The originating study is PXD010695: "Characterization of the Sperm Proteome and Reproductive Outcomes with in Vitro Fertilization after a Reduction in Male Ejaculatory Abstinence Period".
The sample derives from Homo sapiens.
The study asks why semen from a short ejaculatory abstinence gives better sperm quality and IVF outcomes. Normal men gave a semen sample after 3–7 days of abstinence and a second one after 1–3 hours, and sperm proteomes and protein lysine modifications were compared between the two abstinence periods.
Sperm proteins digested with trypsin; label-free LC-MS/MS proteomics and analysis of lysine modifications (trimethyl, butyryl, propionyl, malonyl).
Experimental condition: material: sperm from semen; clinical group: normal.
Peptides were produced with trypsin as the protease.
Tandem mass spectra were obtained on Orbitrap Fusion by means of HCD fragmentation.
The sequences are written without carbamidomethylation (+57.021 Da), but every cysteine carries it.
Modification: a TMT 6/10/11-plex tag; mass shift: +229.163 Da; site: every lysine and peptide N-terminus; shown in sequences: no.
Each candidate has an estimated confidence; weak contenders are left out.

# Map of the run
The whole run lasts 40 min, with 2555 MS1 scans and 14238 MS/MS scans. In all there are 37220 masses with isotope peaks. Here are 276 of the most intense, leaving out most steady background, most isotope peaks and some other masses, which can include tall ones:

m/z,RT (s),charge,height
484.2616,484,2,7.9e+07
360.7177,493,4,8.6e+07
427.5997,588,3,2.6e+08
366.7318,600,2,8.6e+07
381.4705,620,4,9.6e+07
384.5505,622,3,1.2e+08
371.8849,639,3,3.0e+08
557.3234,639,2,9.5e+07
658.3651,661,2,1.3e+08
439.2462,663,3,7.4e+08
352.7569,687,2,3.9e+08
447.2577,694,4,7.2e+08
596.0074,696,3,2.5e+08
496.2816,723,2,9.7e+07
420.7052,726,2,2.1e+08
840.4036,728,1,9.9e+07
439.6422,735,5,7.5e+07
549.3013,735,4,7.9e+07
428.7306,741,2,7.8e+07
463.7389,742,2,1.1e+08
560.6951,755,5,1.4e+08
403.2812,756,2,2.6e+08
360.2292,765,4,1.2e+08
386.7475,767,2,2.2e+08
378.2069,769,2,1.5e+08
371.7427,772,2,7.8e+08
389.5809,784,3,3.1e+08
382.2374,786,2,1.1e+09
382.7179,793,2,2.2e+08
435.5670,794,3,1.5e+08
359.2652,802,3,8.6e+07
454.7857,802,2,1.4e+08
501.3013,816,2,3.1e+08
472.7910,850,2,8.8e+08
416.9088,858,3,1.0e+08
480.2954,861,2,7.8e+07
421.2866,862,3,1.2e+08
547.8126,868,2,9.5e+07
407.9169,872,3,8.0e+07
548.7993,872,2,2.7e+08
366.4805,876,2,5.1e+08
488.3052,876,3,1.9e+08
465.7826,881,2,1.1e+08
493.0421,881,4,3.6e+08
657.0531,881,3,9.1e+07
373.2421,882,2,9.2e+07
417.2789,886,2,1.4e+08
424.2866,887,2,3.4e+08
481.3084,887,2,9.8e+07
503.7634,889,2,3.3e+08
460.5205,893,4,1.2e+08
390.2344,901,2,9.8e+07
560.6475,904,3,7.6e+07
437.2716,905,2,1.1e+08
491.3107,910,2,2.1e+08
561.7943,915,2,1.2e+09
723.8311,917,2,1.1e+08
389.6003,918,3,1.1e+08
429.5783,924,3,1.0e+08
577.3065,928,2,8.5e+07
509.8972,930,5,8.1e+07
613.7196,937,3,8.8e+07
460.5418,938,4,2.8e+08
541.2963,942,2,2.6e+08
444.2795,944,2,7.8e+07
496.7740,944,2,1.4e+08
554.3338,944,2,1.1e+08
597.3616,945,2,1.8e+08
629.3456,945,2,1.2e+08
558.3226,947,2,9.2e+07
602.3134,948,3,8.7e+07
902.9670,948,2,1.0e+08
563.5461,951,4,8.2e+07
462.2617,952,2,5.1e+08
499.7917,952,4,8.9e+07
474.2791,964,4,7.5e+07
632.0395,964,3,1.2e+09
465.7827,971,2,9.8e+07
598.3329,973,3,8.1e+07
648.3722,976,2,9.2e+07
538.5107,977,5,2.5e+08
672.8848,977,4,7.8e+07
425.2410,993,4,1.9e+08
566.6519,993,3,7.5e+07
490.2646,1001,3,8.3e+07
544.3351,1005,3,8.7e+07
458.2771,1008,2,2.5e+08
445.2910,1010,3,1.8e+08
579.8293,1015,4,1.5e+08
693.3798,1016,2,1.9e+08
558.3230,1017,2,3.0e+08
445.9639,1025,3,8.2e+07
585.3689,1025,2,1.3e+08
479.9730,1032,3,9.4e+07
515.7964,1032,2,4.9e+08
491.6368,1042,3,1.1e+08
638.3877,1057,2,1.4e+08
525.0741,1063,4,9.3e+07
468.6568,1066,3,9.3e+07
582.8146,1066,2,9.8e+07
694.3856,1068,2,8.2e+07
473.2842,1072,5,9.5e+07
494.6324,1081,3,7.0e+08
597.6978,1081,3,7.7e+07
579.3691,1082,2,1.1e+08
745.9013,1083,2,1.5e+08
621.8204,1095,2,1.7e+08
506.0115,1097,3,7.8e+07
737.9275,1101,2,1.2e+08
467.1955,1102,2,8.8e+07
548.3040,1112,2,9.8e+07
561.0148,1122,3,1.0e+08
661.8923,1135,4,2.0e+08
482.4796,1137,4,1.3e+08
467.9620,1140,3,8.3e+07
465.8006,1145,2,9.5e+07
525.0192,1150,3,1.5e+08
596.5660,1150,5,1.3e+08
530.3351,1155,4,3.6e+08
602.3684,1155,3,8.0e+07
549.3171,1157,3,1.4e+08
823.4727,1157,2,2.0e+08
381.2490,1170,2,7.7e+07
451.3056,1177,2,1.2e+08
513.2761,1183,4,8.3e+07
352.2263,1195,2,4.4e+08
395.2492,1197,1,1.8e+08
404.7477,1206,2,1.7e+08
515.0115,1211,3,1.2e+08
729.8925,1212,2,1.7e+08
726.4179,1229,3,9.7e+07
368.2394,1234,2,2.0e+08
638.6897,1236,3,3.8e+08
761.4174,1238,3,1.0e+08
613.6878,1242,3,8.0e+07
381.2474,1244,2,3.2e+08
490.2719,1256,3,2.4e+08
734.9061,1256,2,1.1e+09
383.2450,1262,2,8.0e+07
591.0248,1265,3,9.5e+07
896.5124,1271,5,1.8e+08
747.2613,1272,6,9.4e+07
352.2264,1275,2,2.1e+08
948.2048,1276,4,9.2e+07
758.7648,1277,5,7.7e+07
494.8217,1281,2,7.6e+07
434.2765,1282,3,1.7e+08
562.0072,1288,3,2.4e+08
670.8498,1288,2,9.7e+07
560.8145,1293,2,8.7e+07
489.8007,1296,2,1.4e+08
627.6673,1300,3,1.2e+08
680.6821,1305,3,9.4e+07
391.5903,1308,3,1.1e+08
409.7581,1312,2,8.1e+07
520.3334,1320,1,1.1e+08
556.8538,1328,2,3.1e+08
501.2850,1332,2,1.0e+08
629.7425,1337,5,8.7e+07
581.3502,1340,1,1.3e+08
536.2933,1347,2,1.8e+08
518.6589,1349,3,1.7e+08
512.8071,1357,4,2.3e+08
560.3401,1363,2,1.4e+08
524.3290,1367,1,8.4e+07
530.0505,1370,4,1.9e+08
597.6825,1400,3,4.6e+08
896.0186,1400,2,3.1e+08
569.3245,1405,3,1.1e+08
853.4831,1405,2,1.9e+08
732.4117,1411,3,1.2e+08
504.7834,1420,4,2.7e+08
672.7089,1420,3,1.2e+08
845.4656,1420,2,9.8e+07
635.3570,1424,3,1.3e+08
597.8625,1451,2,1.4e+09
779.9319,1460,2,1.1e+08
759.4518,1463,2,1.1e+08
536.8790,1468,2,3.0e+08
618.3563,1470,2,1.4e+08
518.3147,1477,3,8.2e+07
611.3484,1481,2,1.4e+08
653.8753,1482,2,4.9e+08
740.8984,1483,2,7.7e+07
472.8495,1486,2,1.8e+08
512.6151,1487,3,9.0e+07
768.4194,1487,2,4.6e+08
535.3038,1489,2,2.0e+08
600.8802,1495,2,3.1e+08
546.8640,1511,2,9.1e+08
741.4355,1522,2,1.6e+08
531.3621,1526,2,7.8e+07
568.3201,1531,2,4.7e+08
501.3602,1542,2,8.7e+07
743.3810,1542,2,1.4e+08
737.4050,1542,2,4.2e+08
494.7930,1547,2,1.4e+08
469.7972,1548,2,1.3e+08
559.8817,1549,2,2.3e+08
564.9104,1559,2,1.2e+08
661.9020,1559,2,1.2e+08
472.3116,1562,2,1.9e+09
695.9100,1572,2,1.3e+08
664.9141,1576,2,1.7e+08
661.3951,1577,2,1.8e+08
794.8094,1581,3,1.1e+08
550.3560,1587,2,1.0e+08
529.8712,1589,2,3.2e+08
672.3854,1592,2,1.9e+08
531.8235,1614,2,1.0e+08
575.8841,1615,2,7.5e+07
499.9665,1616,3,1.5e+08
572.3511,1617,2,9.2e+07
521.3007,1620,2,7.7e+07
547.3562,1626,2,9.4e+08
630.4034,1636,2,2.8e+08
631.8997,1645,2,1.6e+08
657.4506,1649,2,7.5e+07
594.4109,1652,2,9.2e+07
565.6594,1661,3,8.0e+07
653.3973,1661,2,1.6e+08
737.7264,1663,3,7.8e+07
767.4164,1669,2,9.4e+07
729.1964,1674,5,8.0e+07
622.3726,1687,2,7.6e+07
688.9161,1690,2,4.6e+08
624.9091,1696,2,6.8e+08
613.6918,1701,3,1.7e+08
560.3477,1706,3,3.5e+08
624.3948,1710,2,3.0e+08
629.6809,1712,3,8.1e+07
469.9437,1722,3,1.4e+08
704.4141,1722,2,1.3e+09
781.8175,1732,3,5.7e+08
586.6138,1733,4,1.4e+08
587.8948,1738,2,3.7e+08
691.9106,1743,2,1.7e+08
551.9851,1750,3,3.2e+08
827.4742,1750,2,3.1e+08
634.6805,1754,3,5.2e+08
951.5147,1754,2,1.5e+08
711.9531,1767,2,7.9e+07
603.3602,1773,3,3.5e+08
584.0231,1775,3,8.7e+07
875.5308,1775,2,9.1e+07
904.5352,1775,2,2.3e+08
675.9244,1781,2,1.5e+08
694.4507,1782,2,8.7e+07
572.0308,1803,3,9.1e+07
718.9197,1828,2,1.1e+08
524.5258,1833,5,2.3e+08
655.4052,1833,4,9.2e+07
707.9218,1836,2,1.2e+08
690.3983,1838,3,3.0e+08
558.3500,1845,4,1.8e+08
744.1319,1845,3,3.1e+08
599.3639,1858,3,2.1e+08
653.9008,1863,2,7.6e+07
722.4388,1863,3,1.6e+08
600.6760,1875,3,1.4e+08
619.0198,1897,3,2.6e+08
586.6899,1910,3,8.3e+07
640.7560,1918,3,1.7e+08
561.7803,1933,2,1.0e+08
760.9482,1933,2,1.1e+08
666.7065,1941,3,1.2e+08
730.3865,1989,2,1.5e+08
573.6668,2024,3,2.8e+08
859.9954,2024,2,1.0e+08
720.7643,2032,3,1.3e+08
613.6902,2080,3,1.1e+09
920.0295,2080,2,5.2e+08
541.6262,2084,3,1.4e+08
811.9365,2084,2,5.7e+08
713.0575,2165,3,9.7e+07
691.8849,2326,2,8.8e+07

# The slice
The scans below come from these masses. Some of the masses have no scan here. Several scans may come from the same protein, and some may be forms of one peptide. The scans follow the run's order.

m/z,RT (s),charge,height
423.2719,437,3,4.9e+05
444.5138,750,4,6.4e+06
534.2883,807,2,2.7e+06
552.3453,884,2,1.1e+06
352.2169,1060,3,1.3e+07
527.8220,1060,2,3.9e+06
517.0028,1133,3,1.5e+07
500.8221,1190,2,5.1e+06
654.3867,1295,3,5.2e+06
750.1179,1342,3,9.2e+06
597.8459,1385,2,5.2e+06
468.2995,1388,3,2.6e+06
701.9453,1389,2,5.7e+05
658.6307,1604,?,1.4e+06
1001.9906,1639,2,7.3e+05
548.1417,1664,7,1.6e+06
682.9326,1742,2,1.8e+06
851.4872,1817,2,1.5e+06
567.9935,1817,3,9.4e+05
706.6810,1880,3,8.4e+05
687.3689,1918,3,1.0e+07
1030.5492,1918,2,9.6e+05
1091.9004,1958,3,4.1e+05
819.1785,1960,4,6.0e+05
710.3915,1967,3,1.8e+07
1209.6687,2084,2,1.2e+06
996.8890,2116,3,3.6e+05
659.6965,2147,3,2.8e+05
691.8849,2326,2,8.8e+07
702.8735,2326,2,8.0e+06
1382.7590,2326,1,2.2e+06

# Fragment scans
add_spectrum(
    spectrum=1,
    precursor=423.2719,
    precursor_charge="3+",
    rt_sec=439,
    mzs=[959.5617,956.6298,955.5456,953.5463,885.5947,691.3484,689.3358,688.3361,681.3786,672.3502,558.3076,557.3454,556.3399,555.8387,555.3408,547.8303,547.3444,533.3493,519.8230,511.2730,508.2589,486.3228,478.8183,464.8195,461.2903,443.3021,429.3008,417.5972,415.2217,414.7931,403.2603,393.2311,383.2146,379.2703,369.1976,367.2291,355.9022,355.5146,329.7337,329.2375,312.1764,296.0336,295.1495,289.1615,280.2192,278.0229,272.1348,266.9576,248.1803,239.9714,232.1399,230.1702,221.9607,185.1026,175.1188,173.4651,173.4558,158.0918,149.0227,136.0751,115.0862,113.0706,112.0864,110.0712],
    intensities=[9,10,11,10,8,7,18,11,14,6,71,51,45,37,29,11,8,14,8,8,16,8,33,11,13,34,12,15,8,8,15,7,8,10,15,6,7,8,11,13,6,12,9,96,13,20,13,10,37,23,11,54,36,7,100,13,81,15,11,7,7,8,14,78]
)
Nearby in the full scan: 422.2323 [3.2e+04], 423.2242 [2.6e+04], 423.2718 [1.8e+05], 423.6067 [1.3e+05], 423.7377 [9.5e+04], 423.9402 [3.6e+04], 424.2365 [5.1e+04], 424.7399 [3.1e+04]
Top candidate: KAVQAHR
Match probability: 99%
Peaks accounted for:
110.0712 → imm(H)
112.0864 → imm(R-NH3)
158.0918 → y1-NH3
175.1188 → y1
230.1702 → whole tag
295.1495 → y2-NH3
312.1764 → y2
329.7337 → b2^2+
379.2703 → b3^2+
383.2146 → y3
417.5972 → parent-NH3^3+
443.3021 → b4^2+
478.8183 → b5^2+
511.2730 → y4
547.3444 → b6^2+
681.3786 → y6
885.5947 → b4
956.6298 → b5

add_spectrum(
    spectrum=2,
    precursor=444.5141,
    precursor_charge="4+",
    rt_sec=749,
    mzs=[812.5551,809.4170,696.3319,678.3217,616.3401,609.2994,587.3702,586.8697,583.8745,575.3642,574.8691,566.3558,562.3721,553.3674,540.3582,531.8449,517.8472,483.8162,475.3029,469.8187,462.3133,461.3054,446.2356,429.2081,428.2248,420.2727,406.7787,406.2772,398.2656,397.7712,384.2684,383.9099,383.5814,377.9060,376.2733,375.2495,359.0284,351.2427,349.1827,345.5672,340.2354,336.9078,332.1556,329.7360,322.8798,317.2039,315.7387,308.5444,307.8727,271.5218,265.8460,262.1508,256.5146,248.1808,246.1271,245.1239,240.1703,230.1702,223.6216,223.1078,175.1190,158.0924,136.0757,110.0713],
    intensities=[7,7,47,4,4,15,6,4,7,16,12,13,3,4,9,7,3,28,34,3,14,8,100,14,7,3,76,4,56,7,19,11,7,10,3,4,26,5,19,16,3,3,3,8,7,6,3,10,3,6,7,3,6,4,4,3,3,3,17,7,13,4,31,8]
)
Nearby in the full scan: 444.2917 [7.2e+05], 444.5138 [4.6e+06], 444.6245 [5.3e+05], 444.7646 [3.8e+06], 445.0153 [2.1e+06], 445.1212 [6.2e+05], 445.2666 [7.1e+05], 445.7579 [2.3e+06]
Top candidate: none found

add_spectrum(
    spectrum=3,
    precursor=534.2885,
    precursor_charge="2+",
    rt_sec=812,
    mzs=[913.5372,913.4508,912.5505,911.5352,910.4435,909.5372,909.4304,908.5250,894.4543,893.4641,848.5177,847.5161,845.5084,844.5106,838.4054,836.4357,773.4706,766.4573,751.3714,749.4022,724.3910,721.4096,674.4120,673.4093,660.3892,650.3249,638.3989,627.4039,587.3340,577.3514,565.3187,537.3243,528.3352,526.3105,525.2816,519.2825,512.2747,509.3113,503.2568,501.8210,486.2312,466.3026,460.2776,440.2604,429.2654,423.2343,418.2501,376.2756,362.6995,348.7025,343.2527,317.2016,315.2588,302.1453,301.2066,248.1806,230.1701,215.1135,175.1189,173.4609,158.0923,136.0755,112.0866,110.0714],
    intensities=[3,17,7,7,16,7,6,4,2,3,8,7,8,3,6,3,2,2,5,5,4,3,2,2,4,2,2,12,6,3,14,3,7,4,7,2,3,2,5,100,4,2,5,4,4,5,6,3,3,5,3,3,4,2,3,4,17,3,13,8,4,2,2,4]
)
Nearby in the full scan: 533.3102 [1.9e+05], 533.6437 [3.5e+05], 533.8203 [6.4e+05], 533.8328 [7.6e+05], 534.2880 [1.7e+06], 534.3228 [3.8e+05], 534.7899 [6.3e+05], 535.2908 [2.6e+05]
Top candidate: STFPSSGR
Match probability: 99%
Peaks accounted for:
112.0866 → imm(R-NH3)
158.0923 → y1-NH3
175.1189 → y1
215.1135 → y2-NH3
230.1701 → whole tag
302.1453 → y3-NH3
317.2016 → b1
418.2501 → b2
486.2312 → y5-NH3
503.2568 → y5
525.2816 → parent-H2O^2+
537.3243 → a3
565.3187 → b3
650.3249 → y6
721.4096 → a5
749.4022 → b5
751.3714 → y7
836.4357 → b6
893.4641 → b7

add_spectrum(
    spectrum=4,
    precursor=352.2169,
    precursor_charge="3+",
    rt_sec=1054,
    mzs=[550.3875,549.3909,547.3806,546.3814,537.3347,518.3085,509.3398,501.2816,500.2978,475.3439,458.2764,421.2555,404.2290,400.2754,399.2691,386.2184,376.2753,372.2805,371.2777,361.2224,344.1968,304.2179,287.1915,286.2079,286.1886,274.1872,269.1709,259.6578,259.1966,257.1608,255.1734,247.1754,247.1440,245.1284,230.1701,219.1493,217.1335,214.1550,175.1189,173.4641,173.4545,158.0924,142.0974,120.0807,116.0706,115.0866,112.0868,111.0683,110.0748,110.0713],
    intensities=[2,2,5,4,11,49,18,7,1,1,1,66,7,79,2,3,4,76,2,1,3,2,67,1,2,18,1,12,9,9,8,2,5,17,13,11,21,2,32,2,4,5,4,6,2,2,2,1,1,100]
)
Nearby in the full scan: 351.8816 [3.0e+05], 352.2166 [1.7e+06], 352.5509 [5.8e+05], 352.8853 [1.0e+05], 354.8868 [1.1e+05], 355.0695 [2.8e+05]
Top candidate: GLHPFVR
Match probability: 99%
Peaks accounted for:
110.0713 → imm(H)
112.0868 → imm(R-NH3)
120.0807 → imm(F)
158.0924 → y1-NH3
175.1189 → y1
217.1335 → PF-CO internal
219.1493 → FV-CO internal
230.1701 → whole tag
245.1284 → PF internal
247.1440 → FV internal
257.1608 → y2-NH3
259.1966 → a1
259.6578 → y4^2+
269.1709 → b3^2+
274.1872 → y2
287.1915 → b1
344.1968 → PFV internal
372.2805 → a2
400.2754 → b2
404.2290 → y3-NH3
421.2555 → y3
500.2978 → y4-H2O
501.2816 → y4-NH3
509.3398 → a3
518.3085 → y4
537.3347 → b3

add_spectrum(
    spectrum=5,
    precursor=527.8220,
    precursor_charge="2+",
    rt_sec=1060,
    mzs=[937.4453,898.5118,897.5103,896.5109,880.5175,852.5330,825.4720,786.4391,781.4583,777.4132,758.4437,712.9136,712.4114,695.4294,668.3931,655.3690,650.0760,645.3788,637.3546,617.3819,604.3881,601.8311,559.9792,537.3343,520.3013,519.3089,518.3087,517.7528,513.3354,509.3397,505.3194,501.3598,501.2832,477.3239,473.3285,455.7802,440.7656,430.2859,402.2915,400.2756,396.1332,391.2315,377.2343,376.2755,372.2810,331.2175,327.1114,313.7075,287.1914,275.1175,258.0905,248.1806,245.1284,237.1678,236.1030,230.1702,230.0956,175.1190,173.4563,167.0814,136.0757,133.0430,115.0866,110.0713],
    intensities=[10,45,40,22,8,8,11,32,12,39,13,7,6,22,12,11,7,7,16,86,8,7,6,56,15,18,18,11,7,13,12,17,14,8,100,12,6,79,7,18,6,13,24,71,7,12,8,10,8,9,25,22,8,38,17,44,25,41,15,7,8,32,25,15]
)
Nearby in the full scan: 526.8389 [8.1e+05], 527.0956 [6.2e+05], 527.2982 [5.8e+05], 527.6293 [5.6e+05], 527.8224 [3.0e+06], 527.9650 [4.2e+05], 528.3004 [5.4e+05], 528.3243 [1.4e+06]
Same neutral mass as scan 4, at another charge and at about the same time. Shared peaks include scan 4's b1, b2, b3, y1 and y4.
Top candidate: GLHPFVR
Match probability: 95%
Peaks accounted for:
110.0713 → imm(H)
175.1190 → y1
230.1702 → whole tag
287.1914 → b1
372.2810 → a2
391.2315 → b5^2+
400.2756 → b2
440.7656 → b6^2+
501.2832 → y4-NH3
509.3397 → a3
518.3087 → y4
519.3089 → parent-NH3^2+
537.3343 → b3
655.3690 → y5
781.4583 → b5
852.5330 → a6
880.5175 → b6

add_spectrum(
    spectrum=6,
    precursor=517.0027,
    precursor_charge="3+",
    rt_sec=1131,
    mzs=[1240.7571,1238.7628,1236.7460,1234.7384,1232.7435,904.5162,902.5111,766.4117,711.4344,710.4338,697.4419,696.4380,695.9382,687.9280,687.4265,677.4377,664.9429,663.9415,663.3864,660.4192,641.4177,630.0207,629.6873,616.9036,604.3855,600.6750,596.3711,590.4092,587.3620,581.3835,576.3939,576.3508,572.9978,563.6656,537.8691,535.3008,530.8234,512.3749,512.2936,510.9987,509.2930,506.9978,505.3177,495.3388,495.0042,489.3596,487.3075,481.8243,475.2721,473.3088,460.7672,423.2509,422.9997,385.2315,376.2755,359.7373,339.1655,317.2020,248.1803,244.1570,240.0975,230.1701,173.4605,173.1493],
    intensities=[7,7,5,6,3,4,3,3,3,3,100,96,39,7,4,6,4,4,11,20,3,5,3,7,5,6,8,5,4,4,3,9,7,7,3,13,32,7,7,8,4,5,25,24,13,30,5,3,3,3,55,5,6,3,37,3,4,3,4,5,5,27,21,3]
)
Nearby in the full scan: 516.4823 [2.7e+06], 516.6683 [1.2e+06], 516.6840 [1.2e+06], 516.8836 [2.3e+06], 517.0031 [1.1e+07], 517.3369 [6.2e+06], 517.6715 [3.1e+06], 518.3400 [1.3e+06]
Top candidate: SASIKDIK
Match probability: 99%
Peaks accounted for:
230.1701 → whole tag
317.2020 → b1
376.2755 → y1
473.3088 → b5^2+
475.2721 → b3
489.3596 → y2
510.9987 → parent-H2O^3+
530.8234 → b6^2+
537.8691 → y5^2+
581.3835 → y6^2+
587.3620 → b7^2+
604.3855 → y3
616.9036 → y7^2+

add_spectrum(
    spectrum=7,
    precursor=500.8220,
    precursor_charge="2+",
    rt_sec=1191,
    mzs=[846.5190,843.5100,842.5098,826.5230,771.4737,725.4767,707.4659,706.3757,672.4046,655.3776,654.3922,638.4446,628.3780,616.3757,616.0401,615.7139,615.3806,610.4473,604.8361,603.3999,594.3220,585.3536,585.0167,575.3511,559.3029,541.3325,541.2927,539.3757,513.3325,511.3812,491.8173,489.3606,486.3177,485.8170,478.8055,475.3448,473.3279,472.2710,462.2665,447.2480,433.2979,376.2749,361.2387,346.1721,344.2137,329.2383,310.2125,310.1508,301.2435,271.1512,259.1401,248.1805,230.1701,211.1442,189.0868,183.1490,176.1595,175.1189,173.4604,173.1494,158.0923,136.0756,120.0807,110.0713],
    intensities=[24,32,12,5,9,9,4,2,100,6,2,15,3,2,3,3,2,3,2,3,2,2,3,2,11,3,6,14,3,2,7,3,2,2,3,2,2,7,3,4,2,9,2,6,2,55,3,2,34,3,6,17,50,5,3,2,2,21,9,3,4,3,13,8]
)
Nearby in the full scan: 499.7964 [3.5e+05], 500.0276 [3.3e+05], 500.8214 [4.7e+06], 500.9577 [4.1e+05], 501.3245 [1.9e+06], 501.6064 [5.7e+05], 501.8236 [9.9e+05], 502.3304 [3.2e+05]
Top candidate: VPLVSTR
Match probability: 99%
Peaks accounted for:
158.0923 → y1-NH3
175.1189 → y1
183.1490 → PL-CO internal
189.0868 → ST internal
211.1442 → PL internal
230.1701 → whole tag
259.1401 → y2-NH3
301.2435 → a1
310.2125 → PLV internal
329.2383 → b1
346.1721 → y3-NH3
462.2665 → y4
491.8173 → parent-H2O^2+
511.3812 → a3
539.3757 → b3
575.3511 → y5
610.4473 → a4
638.4446 → b4
654.3922 → y6-H2O
655.3776 → y6-NH3
672.4046 → y6
707.4659 → b5-H2O
725.4767 → b5
826.5230 → b6

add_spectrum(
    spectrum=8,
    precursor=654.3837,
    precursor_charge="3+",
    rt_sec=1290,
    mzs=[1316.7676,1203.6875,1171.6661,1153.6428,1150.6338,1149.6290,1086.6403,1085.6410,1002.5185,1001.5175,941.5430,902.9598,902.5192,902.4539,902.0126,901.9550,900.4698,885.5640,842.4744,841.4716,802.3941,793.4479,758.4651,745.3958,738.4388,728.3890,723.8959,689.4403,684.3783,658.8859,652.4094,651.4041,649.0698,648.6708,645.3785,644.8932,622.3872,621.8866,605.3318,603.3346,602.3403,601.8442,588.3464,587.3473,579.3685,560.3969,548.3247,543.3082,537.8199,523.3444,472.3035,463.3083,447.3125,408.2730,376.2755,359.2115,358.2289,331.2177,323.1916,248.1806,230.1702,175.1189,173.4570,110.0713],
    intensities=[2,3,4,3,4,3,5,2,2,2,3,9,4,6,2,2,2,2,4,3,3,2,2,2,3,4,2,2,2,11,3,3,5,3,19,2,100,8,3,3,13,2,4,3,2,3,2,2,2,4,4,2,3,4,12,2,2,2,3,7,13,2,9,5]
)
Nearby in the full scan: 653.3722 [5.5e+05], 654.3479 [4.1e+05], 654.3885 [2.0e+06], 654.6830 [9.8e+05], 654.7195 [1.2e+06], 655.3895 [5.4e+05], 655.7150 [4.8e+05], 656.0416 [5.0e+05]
Top candidate: QKVEMELPGDK
Match probability: 99%
Peaks accounted for:
230.1702 → whole tag
323.1916 → y4^2+
358.2289 → b1
376.2755 → y1
472.3035 → b4^2+
537.8199 → b5^2+
548.3247 → y3
602.3403 → b6^2+
645.3785 → y4
658.8859 → b7^2+
758.4651 → y5
1001.5175 → y7-NH3
1002.5185 → y7-NH3 13C
1203.6875 → b6
1316.7676 → b7

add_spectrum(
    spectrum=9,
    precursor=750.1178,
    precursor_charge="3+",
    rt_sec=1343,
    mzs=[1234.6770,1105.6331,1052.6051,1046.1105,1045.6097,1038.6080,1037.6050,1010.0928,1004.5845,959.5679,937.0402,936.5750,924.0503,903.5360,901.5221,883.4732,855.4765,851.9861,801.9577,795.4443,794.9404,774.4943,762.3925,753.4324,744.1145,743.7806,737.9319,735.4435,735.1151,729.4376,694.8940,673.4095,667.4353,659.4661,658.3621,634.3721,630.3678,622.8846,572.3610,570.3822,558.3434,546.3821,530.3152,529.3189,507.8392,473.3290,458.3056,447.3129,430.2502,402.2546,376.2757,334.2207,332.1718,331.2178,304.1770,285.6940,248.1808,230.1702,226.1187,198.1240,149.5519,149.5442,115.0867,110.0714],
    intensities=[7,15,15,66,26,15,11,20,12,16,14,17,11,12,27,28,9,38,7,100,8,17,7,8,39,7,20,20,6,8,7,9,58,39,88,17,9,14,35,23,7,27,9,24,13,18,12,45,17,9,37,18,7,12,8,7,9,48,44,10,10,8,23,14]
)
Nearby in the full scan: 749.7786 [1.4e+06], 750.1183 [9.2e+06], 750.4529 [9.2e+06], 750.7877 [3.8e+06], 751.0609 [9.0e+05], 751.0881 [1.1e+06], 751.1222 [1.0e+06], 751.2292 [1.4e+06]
Top candidate: TAGVKVETTEDLVAK
Match probability: 99%
Peaks accounted for:
230.1702 → whole tag
331.2178 → b1
376.2757 → y1
402.2546 → b2
447.3129 → y2
458.3056 → b5^2+
507.8392 → b6^2+
546.3821 → y3
558.3434 → b4
572.3610 → b7^2+
622.8846 → b8^2+
659.4661 → y4
673.4095 → b9^2+
737.9319 → b10^2+
744.1145 → parent-H2O^3+
774.4943 → y5
795.4443 → b11^2+
851.9861 → b12^2+
901.5221 → b13^2+
903.5360 → y6
924.0503 → y13^2+
937.0402 → b14^2+
959.5679 → y14^2+
1004.5845 → y7
1105.6331 → y8
1234.6770 → y9

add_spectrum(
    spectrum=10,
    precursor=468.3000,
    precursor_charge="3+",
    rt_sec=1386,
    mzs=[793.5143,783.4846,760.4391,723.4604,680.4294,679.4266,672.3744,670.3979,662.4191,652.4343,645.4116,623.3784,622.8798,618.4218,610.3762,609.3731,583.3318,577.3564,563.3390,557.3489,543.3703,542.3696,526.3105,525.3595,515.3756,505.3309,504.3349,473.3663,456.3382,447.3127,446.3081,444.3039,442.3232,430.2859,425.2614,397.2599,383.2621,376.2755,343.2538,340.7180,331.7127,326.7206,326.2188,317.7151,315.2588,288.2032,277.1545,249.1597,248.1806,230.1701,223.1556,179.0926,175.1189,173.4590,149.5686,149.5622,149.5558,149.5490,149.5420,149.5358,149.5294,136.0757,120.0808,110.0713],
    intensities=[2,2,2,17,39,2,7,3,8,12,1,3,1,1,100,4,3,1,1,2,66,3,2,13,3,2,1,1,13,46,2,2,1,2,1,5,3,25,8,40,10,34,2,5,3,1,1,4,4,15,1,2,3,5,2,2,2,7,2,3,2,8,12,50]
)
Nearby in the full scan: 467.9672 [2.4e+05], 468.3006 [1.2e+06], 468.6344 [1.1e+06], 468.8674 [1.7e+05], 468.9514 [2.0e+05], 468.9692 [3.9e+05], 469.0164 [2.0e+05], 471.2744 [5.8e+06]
Top candidate: ILSHIYAK
Match probability: 99%
Peaks accounted for:
110.0713 → imm(H)
136.0757 → imm(Y)
230.1701 → whole tag
249.1597 → IY-CO internal
277.1545 → IY internal
315.2588 → a1
331.7127 → b4-H2O^2+
340.7180 → b4^2+
343.2538 → b1
376.2755 → y1
397.2599 → b5^2+
430.2859 → y2-NH3
447.3127 → y2
456.3382 → b2
515.3756 → a3
525.3595 → b3-H2O
543.3703 → b3
610.3762 → y3
652.4343 → a4
662.4191 → b4-H2O
680.4294 → b4
723.4604 → y4
793.5143 → b5

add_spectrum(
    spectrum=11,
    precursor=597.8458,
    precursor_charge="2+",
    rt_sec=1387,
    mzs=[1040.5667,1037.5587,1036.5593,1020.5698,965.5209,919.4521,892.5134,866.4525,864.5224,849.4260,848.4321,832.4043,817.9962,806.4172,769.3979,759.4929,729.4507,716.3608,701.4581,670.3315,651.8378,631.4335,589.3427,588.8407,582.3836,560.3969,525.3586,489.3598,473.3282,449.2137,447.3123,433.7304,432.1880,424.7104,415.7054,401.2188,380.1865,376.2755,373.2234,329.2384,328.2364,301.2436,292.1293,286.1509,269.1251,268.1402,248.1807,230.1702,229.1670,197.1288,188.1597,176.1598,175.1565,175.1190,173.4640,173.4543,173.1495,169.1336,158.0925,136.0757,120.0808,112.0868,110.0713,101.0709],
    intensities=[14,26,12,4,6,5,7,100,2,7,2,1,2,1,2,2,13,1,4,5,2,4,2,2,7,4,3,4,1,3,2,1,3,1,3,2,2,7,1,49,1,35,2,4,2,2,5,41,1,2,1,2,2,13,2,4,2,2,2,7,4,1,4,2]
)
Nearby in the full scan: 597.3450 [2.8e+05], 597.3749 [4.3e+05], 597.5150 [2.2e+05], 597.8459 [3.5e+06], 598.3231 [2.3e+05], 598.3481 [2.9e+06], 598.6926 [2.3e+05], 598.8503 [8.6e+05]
Top candidate: VPVGFYQR
Match probability: 99%
Peaks accounted for:
101.0709 → imm(Q)
112.0868 → imm(R-NH3)
120.0808 → imm(F)
136.0757 → imm(Y)
158.0925 → y1-NH3
169.1336 → PV-CO internal
175.1190 → y1
197.1288 → PV internal
230.1702 → whole tag
286.1509 → y2-NH3
292.1293 → YQ internal
301.2436 → a1
329.2384 → b1
401.2188 → PVGF internal
433.7304 → y7^2+
449.2137 → y3-NH3
525.3586 → b3
582.3836 → b4
588.8407 → parent-H2O^2+
589.3427 → parent-H2O^2+ 13C
670.3315 → y5
701.4581 → a5
729.4507 → b5
769.3979 → y6
849.4260 → y7-NH3
864.5224 → a6
866.4525 → y7
892.5134 → b6
1020.5698 → b7

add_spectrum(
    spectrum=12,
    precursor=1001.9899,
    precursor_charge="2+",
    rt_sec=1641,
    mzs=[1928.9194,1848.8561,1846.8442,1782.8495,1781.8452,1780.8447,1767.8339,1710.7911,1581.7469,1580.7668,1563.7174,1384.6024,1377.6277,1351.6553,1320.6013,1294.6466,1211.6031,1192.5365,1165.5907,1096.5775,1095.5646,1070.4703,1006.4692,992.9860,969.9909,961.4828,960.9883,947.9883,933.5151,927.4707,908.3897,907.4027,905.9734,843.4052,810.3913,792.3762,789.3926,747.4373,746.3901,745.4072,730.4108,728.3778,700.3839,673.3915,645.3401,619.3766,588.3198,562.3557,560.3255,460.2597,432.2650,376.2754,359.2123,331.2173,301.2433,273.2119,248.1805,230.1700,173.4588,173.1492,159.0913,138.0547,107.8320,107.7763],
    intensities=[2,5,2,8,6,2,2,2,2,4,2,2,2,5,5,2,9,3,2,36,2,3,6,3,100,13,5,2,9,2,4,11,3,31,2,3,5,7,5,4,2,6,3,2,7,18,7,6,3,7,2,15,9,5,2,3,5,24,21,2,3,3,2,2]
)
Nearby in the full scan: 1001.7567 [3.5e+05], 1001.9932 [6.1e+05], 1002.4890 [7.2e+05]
Top candidate: ETQGM(ox)N(deam)YWQGWK
Match probability: 99%
Peaks accounted for:
159.0913 → imm(W)
230.1700 → whole tag
331.2173 → a1
359.2123 → b1
376.2754 → y1
432.2650 → a2
460.2597 → b2
560.3255 → a3
562.3557 → y2
588.3198 → b3
619.3766 → y3
645.3401 → b4
728.3778 → b5-CH4SO
730.4108 → y4-NH3
747.4373 → y4
792.3762 → b5
843.4052 → b6-CH4SO
907.4027 → b6
933.5151 → y5
969.9909 → parent-CH4SO^2+
992.9860 → parent-H2O^2+
1006.4692 → b7-CH4SO
1070.4703 → b7
1096.5775 → y6
1211.6031 → y7
1294.6466 → y8-CH4SO
1320.6013 → b9-CH4SO
1351.6553 → y9-CH4SO
1377.6277 → b10-CH4SO
1384.6024 → b9
1580.7668 → y11-CH4SO

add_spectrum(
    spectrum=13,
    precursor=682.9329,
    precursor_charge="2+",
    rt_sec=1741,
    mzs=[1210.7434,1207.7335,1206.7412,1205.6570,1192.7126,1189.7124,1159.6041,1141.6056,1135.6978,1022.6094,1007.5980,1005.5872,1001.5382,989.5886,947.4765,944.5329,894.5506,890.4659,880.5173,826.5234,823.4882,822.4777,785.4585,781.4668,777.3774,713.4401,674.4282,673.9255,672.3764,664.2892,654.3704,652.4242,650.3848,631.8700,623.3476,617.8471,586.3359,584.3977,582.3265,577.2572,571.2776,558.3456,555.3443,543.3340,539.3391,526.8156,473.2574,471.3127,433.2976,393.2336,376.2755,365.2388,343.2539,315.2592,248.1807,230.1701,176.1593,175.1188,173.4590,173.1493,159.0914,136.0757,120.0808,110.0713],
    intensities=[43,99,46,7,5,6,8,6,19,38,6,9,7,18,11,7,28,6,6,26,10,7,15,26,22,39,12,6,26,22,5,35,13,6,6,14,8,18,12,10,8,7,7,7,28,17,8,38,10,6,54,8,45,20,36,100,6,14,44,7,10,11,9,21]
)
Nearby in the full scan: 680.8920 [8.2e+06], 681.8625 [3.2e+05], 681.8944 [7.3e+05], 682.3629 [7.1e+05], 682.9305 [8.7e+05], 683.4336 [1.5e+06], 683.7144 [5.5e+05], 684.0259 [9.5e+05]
Top candidate: LQLELYK
Match probability: 99%
Peaks accounted for:
136.0757 → imm(Y)
230.1701 → whole tag
315.2592 → a1
343.2539 → b1
376.2755 → y1
471.3127 → b2
539.3391 → y2
584.3977 → b3
652.4242 → y3
673.9255 → parent-H2O^2+
713.4401 → b4
781.4668 → y4
826.5234 → b5
894.5506 → y5
989.5886 → b6
1005.5872 → y6-NH3
1022.6094 → y6
Further peaks fit a co-eluting peptide: EALELTDTGLLSGSEER (3+, m/z 683.69): y1 175.1188, b3 543.3340, y5 577.2572, y6 664.2892, b4 672.3764, y7 777.3774, b5 785.4585, y9 947.4765, b7 1001.5382, b9 1159.6041

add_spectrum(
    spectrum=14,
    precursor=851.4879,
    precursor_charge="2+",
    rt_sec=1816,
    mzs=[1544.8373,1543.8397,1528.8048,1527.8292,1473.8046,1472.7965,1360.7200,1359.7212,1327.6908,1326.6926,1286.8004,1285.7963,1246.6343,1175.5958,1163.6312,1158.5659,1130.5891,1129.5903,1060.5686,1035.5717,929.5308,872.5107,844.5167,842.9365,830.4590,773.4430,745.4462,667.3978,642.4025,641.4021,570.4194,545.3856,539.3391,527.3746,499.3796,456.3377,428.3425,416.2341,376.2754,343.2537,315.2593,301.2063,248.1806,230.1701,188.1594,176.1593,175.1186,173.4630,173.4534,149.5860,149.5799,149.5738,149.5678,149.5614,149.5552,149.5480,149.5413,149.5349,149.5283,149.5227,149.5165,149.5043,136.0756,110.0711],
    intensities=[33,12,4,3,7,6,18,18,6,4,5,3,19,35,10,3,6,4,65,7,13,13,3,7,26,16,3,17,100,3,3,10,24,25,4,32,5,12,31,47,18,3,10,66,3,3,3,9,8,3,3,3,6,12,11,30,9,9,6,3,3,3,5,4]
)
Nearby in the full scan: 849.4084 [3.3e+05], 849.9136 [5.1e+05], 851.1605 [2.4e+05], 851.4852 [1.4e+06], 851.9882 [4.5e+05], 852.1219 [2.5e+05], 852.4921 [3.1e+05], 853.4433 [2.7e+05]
Top candidate: LLAN(deam)MVYQYK
Match probability: 99%
Peaks accounted for:
136.0756 → imm(Y)
230.1701 → whole tag
315.2593 → a1
343.2537 → b1
376.2754 → y1
428.3425 → a2
456.3377 → b2
499.3796 → a3
527.3746 → b3
539.3391 → y2
642.4025 → b4
667.3978 → y3
745.4462 → a5
773.4430 → b5
830.4590 → y4
844.5167 → a6
872.5107 → b6
929.5308 → y5
1035.5717 → b7
1060.5686 → y6
1158.5659 → y7-NH3
1163.6312 → b8
1175.5958 → y7
1246.6343 → y8
1326.6926 → b9
1327.6908 → b9 13C
1359.7212 → y9
1360.7200 → y9 13C

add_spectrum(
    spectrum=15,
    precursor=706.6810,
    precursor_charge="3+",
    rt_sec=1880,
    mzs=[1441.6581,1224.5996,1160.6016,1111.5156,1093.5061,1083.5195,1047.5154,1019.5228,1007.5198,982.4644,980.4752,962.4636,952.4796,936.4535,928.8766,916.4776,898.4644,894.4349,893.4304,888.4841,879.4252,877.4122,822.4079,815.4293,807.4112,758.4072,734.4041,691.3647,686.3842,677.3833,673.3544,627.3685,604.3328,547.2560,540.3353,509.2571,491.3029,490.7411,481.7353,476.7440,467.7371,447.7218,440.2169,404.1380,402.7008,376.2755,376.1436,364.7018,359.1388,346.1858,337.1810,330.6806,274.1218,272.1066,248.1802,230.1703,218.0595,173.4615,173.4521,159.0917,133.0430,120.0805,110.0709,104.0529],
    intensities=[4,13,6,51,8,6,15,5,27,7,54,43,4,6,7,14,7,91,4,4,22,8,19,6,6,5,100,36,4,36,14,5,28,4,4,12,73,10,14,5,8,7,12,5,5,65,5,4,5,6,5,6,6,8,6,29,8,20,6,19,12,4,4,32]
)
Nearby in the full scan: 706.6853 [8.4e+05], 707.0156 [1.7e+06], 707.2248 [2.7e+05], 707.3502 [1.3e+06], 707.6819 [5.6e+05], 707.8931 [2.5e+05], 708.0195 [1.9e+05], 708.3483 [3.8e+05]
Top candidate: GM(ox)GLSMGTMICGWDK
Match probability: 99%
Peaks accounted for:
104.0529 → imm(M)
133.0430 → imm(C(cam))
159.0917 → imm(W)
218.0595 → CG internal
230.1703 → whole tag
274.1218 → IC internal
330.6806 → y3-NH3^2+
376.2755 → y1
404.1380 → CGW internal
447.7218 → y5^2+
491.3029 → y2
540.3353 → b4-CH4SO
604.3328 → b4
627.3685 → b5-CH4SO
673.3544 → b5-H2O
677.3833 → y3
691.3647 → b5
734.4041 → y4
758.4072 → b6-CH4SO
815.4293 → b7-CH4SO
822.4079 → b6
877.4122 → y5-NH3
879.4252 → b7
894.4349 → y5
916.4776 → b8-CH4SO
952.4796 → a8
962.4636 → b8-H2O
980.4752 → b8
1007.5198 → y6
1047.5154 → b9-CH4SO
1083.5195 → a9
1093.5061 → b9-H2O
1111.5156 → b9
1160.6016 → b10-CH4SO
1224.5996 → b10
1441.6581 → b12

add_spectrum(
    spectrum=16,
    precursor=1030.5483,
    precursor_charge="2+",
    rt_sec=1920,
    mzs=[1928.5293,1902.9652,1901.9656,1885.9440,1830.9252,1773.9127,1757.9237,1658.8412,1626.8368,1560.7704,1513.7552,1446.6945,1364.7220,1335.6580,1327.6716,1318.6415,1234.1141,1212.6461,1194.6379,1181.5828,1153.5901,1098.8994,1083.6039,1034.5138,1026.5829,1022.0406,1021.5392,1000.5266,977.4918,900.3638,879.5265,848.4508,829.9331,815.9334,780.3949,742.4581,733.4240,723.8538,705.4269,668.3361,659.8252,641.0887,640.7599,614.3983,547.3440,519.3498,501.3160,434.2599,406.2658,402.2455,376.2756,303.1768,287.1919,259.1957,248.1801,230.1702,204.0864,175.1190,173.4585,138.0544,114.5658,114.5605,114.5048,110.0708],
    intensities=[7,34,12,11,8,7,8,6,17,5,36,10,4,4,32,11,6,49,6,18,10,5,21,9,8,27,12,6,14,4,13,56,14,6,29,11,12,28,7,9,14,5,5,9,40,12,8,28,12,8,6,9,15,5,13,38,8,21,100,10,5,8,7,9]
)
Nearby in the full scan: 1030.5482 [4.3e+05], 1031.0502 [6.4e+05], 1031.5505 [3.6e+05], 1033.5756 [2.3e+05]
Top candidate: GFLWDEGFHQLVVQR
Match probability: 99%
Peaks accounted for:
110.0708 → imm(H)
175.1190 → y1
230.1702 → whole tag
259.1957 → a1
287.1919 → b1
303.1768 → y2
402.2455 → y3
406.2658 → a2
434.2599 → b2
501.3160 → y4
519.3498 → a3
547.3440 → b3
614.3983 → y5
659.8252 → b9^2+
705.4269 → a4
723.8538 → b10^2+
733.4240 → b4
742.4581 → y6
780.3949 → b11^2+
829.9331 → b12^2+
848.4508 → b5
977.4918 → b6
1021.5392 → parent-H2O^2+
1022.0406 → parent-NH3^2+
1026.5829 → y8
1034.5138 → b7
1083.6039 → y9
1153.5901 → a8
1181.5828 → b8
1194.6379 → y10-H2O
1212.6461 → y10
1318.6415 → b9
1327.6716 → y11
1446.6945 → b10
1513.7552 → y12
1626.8368 → y13
1658.8412 → b12
1757.9237 → b13
1773.9127 → y14

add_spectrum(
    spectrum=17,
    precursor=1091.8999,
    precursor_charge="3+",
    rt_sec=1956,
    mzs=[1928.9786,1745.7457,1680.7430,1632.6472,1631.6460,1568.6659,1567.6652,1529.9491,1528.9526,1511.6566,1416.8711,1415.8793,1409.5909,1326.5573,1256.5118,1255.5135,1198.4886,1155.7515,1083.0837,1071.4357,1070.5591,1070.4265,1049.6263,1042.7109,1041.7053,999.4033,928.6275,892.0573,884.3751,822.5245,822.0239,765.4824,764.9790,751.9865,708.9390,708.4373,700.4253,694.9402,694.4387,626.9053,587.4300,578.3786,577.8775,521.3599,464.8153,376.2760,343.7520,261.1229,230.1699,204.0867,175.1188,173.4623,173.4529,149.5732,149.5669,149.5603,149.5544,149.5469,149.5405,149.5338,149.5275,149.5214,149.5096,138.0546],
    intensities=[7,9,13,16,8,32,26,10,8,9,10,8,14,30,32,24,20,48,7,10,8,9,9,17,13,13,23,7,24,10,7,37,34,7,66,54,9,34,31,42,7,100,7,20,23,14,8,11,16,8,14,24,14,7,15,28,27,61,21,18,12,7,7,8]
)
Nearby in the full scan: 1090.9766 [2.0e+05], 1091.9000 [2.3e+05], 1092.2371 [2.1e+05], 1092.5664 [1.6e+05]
Top candidate: KVIEINPYLLGTM(ox)AGGAADCSFWER isolated at M+1
Match probability: 99%
Peaks accounted for:
175.1188 → y1
230.1699 → whole tag
261.1229 → PY internal
343.7520 → b2^2+
464.8153 → b4^2+
521.3599 → b5^2+
578.3786 → b6^2+
587.4300 → b1
626.9053 → b7^2+
708.4373 → b8^2+
708.9390 → b8^2+ 13C
764.9790 → b9^2+
765.4824 → b9^2+ 13C
884.3751 → y6
928.6275 → b4
999.4033 → y7
1041.7053 → b5
1042.7109 → b5 13C
1070.4265 → y8
1071.4357 → y8 13C
1155.7515 → b6
1198.4886 → y10
1255.5135 → y11
1256.5118 → y11 13C
1326.5573 → y12
1409.5909 → y13-CH4SO
1415.8793 → b8
1416.8711 → b8 13C
1528.9526 → b9
1529.9491 → b9 13C
1567.6652 → y15-CH4SO
1568.6659 → y15-CH4SO 13C
1631.6460 → y15
1632.6472 → y15 13C
1680.7430 → y16-CH4SO

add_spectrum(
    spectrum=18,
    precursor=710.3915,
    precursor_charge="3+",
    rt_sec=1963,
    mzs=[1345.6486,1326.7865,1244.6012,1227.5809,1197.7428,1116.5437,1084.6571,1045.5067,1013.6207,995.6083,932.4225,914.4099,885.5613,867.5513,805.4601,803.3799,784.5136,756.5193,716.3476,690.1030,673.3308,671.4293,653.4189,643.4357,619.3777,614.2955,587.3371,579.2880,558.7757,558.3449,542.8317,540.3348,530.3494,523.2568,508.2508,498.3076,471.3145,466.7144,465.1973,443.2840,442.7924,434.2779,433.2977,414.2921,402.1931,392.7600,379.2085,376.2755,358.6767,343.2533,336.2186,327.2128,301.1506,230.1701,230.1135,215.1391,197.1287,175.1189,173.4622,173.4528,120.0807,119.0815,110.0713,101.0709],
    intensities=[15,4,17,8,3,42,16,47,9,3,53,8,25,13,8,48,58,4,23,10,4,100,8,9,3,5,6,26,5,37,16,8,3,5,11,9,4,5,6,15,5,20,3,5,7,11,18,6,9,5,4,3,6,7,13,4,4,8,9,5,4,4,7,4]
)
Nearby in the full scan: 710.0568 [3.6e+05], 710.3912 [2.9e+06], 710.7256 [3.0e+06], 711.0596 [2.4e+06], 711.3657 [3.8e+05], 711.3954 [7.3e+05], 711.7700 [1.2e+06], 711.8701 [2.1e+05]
Top candidate: LAGSLLTQALESHAEGFR
Match probability: 99%
Peaks accounted for:
101.0709 → imm(Q)
110.0713 → imm(H)
120.0807 → imm(F)
175.1189 → y1
197.1287 → LT-H2O internal
215.1391 → LT internal
230.1135 → TQ internal
230.1701 → whole tag
301.1506 → TQA internal
343.2533 → b1
358.6767 → y6^2+
379.2085 → y3
402.1931 → y7^2+
414.2921 → b2
466.7144 → y8^2+
471.3145 → b3
508.2508 → y4
523.2568 → y9^2+
530.3494 → a4
540.3348 → b4-H2O
558.3449 → b4
558.7757 → y10^2+
579.2880 → y5
614.2955 → y11-NH3^2+
643.4357 → a5
653.4189 → b5-H2O
671.4293 → b5
673.3308 → y12^2+
716.3476 → y6
756.5193 → a6
784.5136 → b6
803.3799 → y7
867.5513 → b7-H2O
885.5613 → b7
914.4099 → y8-H2O
932.4225 → y8
995.6083 → b8-H2O
1013.6207 → b8
1045.5067 → y9
1084.6571 → b9
1116.5437 → y10
1197.7428 → b10
1227.5809 → y11-NH3
1244.6012 → y11
1326.7865 → b11
1345.6486 → y12

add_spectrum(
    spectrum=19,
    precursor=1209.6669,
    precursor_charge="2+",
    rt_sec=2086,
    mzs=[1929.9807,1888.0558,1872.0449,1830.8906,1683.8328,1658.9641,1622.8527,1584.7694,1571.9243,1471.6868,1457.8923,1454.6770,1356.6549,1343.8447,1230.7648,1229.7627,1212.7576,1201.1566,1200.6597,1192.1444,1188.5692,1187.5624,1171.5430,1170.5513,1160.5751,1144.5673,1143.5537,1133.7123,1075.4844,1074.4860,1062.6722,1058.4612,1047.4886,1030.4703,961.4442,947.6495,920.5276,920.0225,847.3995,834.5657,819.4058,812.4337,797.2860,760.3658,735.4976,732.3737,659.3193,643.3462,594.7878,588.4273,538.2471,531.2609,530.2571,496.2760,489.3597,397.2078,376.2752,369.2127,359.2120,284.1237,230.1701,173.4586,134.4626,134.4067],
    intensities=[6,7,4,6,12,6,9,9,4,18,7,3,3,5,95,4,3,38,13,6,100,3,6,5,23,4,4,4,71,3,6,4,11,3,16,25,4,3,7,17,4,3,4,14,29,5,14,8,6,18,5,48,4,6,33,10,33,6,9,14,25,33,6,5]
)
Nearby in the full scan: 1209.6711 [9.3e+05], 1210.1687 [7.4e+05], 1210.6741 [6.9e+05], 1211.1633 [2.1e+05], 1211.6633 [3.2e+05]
Top candidate: EGDQTSNNIPADIVFVLK
Match probability: 99%
Peaks accounted for:
230.1701 → whole tag
284.1237 → PAD internal
359.2120 → b1
376.2752 → y1
397.2078 → IPAD internal
489.3597 → y2
496.2760 → PADIV internal
531.2609 → b3
588.4273 → y3
643.3462 → PADIVF internal
659.3193 → b4
732.3737 → a5
735.4976 → y4
760.3658 → b5
819.4058 → a6
834.5657 → y5
847.3995 → b6
947.6495 → y6
961.4442 → b7
1047.4886 → a8
1058.4612 → b8-NH3
1062.6722 → y7
1075.4844 → b8
1133.7123 → y8
1160.5751 → a9
1170.5513 → b9-H2O
1171.5430 → b9-NH3
1188.5692 → b9
1200.6597 → parent-H2O^2+
1201.1566 → parent-NH3^2+
1212.7576 → y9-H2O
1230.7648 → y9
1343.8447 → y10
1356.6549 → b11
1457.8923 → y11
1471.6868 → b12
1571.9243 → y12
1584.7694 → b13
1658.9641 → y13
1683.8328 → b14
1830.8906 → b15
1929.9807 → b16

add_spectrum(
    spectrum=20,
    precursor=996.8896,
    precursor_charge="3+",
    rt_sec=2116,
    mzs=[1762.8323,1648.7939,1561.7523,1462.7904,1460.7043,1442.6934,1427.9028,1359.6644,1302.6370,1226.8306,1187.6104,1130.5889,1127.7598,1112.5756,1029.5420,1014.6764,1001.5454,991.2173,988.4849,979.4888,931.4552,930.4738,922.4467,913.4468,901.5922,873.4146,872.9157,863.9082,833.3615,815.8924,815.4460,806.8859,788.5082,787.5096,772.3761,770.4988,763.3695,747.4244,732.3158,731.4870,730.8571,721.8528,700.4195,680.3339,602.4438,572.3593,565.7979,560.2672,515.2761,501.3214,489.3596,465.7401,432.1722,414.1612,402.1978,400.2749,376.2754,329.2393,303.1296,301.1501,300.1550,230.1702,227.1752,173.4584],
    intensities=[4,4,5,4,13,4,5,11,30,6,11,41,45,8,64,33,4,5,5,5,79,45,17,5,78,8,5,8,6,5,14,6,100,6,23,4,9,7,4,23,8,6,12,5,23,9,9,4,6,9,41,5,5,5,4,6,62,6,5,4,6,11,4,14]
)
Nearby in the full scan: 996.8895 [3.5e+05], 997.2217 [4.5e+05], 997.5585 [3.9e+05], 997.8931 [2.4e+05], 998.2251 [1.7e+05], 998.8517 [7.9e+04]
Top candidate: VATAQDDVTGDGTTSNVLIIGELLK
Match probability: 99%
Peaks accounted for:
227.1752 → LI internal
230.1702 → whole tag
300.1550 → IGE internal
301.1501 → TAQ internal
303.1296 → TSN internal
329.2393 → b1
376.2754 → y1
400.2749 → b2
402.1978 → TSNV internal
489.3596 → y2
501.3214 → b3
572.3593 → b4
602.4438 → y3
700.4195 → b5
731.4870 → y4
770.4988 → y5-H2O
788.5082 → y5
815.4460 → b6
901.5922 → y6
913.4468 → b7-NH3
930.4738 → b7
991.2173 → parent-NH3^3+
1001.5454 → a8
1014.6764 → y7
1029.5420 → b8
1112.5756 → b9-H2O
1127.7598 → y8
1130.5889 → b9
1187.6104 → b10
1226.8306 → y9
1302.6370 → b11
1359.6644 → b12
1427.9028 → y11
1442.6934 → b13-H2O
1460.7043 → b13
1561.7523 → b14
1648.7939 → b15
1762.8323 → b16

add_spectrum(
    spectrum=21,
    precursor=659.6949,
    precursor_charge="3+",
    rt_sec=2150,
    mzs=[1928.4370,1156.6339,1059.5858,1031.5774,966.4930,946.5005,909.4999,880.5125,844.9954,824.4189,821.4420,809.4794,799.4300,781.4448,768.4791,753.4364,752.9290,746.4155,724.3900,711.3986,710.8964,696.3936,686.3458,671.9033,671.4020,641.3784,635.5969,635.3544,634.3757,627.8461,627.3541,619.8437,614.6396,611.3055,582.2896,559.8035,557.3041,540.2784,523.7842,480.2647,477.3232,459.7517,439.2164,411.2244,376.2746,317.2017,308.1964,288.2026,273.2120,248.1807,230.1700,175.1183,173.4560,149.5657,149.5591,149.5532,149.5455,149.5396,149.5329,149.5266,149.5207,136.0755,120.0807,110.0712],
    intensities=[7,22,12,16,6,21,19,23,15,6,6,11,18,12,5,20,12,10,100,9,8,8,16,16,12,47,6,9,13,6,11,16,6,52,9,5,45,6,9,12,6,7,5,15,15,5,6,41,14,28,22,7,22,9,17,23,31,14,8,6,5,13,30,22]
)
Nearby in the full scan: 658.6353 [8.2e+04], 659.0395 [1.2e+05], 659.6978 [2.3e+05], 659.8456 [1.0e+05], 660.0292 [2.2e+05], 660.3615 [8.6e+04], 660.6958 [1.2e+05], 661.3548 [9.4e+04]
Top candidate: SYMLPPLFLEPGDLR
Match probability: 99%
Peaks accounted for:
120.0807 → imm(F)
136.0755 → imm(Y)
175.1183 → y1
230.1700 → whole tag
288.2026 → y2
308.1964 → LPP internal
317.2017 → b1
480.2647 → b2
540.2784 → y5-NH3
557.3041 → y5
611.3055 → b3
686.3458 → y6
696.3936 → a4
724.3900 → b4
799.4300 → y7
821.4420 → b5
946.5005 → y8
1031.5774 → b7
1059.5858 → y9
1156.6339 → y10

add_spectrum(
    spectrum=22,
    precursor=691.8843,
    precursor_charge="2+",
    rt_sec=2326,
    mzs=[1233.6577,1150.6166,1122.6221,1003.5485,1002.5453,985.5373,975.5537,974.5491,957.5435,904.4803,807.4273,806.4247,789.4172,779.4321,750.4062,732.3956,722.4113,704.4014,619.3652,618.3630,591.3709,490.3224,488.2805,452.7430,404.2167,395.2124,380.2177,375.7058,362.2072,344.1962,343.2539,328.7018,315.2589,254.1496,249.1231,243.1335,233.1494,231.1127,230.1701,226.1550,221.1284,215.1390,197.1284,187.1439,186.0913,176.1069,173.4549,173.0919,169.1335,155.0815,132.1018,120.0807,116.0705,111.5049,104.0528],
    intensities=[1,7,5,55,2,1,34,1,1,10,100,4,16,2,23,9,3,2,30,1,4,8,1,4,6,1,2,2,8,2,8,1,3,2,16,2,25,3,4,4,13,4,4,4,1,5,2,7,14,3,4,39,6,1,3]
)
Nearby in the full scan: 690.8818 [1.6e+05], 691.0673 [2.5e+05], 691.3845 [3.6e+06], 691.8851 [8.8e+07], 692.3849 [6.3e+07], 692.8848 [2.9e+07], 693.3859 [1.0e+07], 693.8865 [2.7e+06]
Top candidate: IFEMGPVFTL
Match probability: 99%
Peaks accounted for:
104.0528 → imm(M)
120.0807 → imm(F)
132.1018 → y1
155.0815 → GP internal
169.1335 → PV-CO internal
197.1284 → PV internal
215.1390 → y2-H2O
221.1284 → FT-CO internal
230.1701 → whole tag
231.1127 → FT-H2O internal
233.1494 → y2
249.1231 → FT internal
254.1496 → GPV internal
315.2589 → a1
343.2539 → b1
344.1962 → PVF internal
362.2072 → y3-H2O
380.2177 → y3
490.3224 → b2
591.3709 → a3
619.3652 → b3
722.4113 → a4
732.3956 → b4-H2O
750.4062 → b4
779.4321 → a5
789.4172 → b5-H2O
807.4273 → b5
904.4803 → b6
975.5537 → a7
985.5373 → b7-H2O
1003.5485 → b7
1122.6221 → a8
1150.6166 → b8
1233.6577 → b9-H2O

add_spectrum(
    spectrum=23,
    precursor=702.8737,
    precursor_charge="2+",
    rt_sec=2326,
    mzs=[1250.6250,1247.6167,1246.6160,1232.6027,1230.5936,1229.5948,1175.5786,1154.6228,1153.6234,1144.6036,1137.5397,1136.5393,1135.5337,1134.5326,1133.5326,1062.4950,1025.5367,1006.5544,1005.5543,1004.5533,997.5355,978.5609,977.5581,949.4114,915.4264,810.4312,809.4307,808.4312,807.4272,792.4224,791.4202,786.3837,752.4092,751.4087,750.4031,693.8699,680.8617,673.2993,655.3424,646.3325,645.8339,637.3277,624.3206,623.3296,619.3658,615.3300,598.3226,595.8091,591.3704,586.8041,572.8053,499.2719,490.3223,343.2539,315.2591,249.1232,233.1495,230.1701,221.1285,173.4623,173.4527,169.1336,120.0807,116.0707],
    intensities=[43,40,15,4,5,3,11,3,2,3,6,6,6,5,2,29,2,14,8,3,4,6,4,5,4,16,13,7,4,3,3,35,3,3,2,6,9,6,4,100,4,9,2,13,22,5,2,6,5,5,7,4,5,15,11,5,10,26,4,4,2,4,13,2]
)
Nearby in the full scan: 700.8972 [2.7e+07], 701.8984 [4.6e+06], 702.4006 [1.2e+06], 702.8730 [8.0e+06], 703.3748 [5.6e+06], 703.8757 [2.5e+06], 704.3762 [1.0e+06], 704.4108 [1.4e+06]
Top candidate: no peptide assigned

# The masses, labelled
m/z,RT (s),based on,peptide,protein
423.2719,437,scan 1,KAVQAHR,CRAT
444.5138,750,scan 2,unlabelled,-
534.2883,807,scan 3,STFPSSGR,MGAM (or a close relative)
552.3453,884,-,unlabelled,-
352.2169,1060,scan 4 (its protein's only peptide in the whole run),GLHPFVR,TBC1D21 (rests on one peptide)
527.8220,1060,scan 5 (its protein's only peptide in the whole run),GLHPFVR,TBC1D21 (rests on one peptide)
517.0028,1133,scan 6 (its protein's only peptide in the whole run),SASIKDIK,DNAJB11 (rests on one peptide)
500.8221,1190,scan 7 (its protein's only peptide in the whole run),VPLVSTR,TMEM231 (rests on one peptide)
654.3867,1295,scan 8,QKVEMELPGDK,MGAM
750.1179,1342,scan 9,TAGVKVETTEDLVAK,ETFB
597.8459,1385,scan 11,VPVGFYQR,PHKA2
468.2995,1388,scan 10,ILSHIYAK,PHKA2
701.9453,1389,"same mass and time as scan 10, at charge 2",ILSHIYAK,PHKA2
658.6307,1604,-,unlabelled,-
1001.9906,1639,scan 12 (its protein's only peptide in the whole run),ETQGM(ox)N(deam)YWQGWK,LYZL1 (or a close relative) (rests on one peptide)
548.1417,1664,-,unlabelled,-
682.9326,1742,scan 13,LQLELYK,HTT
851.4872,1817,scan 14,LLAN(deam)MVYQYK,PSMB5
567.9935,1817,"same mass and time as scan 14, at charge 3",LLAN(deam)MVYQYK,PSMB5
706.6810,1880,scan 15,GM(ox)GLSMGTMICGWDK,PSMB5
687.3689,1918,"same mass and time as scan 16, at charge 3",GFLWDEGFHQLVVQR,MOGS
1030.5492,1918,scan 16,GFLWDEGFHQLVVQR,MOGS
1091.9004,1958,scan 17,KVIEINPYLLGTM(ox)AGGAADCSFWER isolated at M+1,PSMB5
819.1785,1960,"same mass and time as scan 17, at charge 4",KVIEINPYLLGTM(ox)AGGAADCSFWER isolated at M+1,PSMB5
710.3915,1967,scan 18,LAGSLLTQALESHAEGFR,MOGS
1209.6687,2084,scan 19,EGDQTSNNIPADIVFVLK,DNAJB1
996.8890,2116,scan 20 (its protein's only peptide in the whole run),VATAQDDVTGDGTTSNVLIIGELLK,CCT6B (rests on one peptide)
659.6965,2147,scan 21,SYMLPPLFLEPGDLR,MT-CO2
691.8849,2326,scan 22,IFEMGPVFTL,MT-CO2
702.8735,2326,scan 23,unlabelled,-
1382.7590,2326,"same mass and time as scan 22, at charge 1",IFEMGPVFTL,MT-CO2

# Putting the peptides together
- Scans 3 and 8: 2 peptides of Maltase-glucoamylase (MGAM, O43451). These scans cover residues 800-810 and 1511-1518 of its 2753 residues. 1 of the peptides could also come from a close relative.
- Scans 10 and 11: 2 peptides of Phosphorylase b kinase regulatory subunit alpha, liver isoform (PHKA2, P46019). These scans cover residues 478-485 and 1080-1087 of its 1235 residues.
- Scans 14, 15 and 17: 3 peptides of Proteasome subunit beta type-5 (PSMB5, P28074). These scans cover residues 92-116 and 141-165 of its 263 residues.
- Scans 16 and 18: 2 peptides of Mannosyl-oligosaccharide glucosidase (MOGS, Q13724). These scans cover residues 352-369 and 447-461 of its 837 residues.
- Scans 21 and 22: 2 peptides of Cytochrome c oxidase subunit 2 (MT-CO2, P00403). These scans cover residues 120-134 and 218-227 of its 227 residues.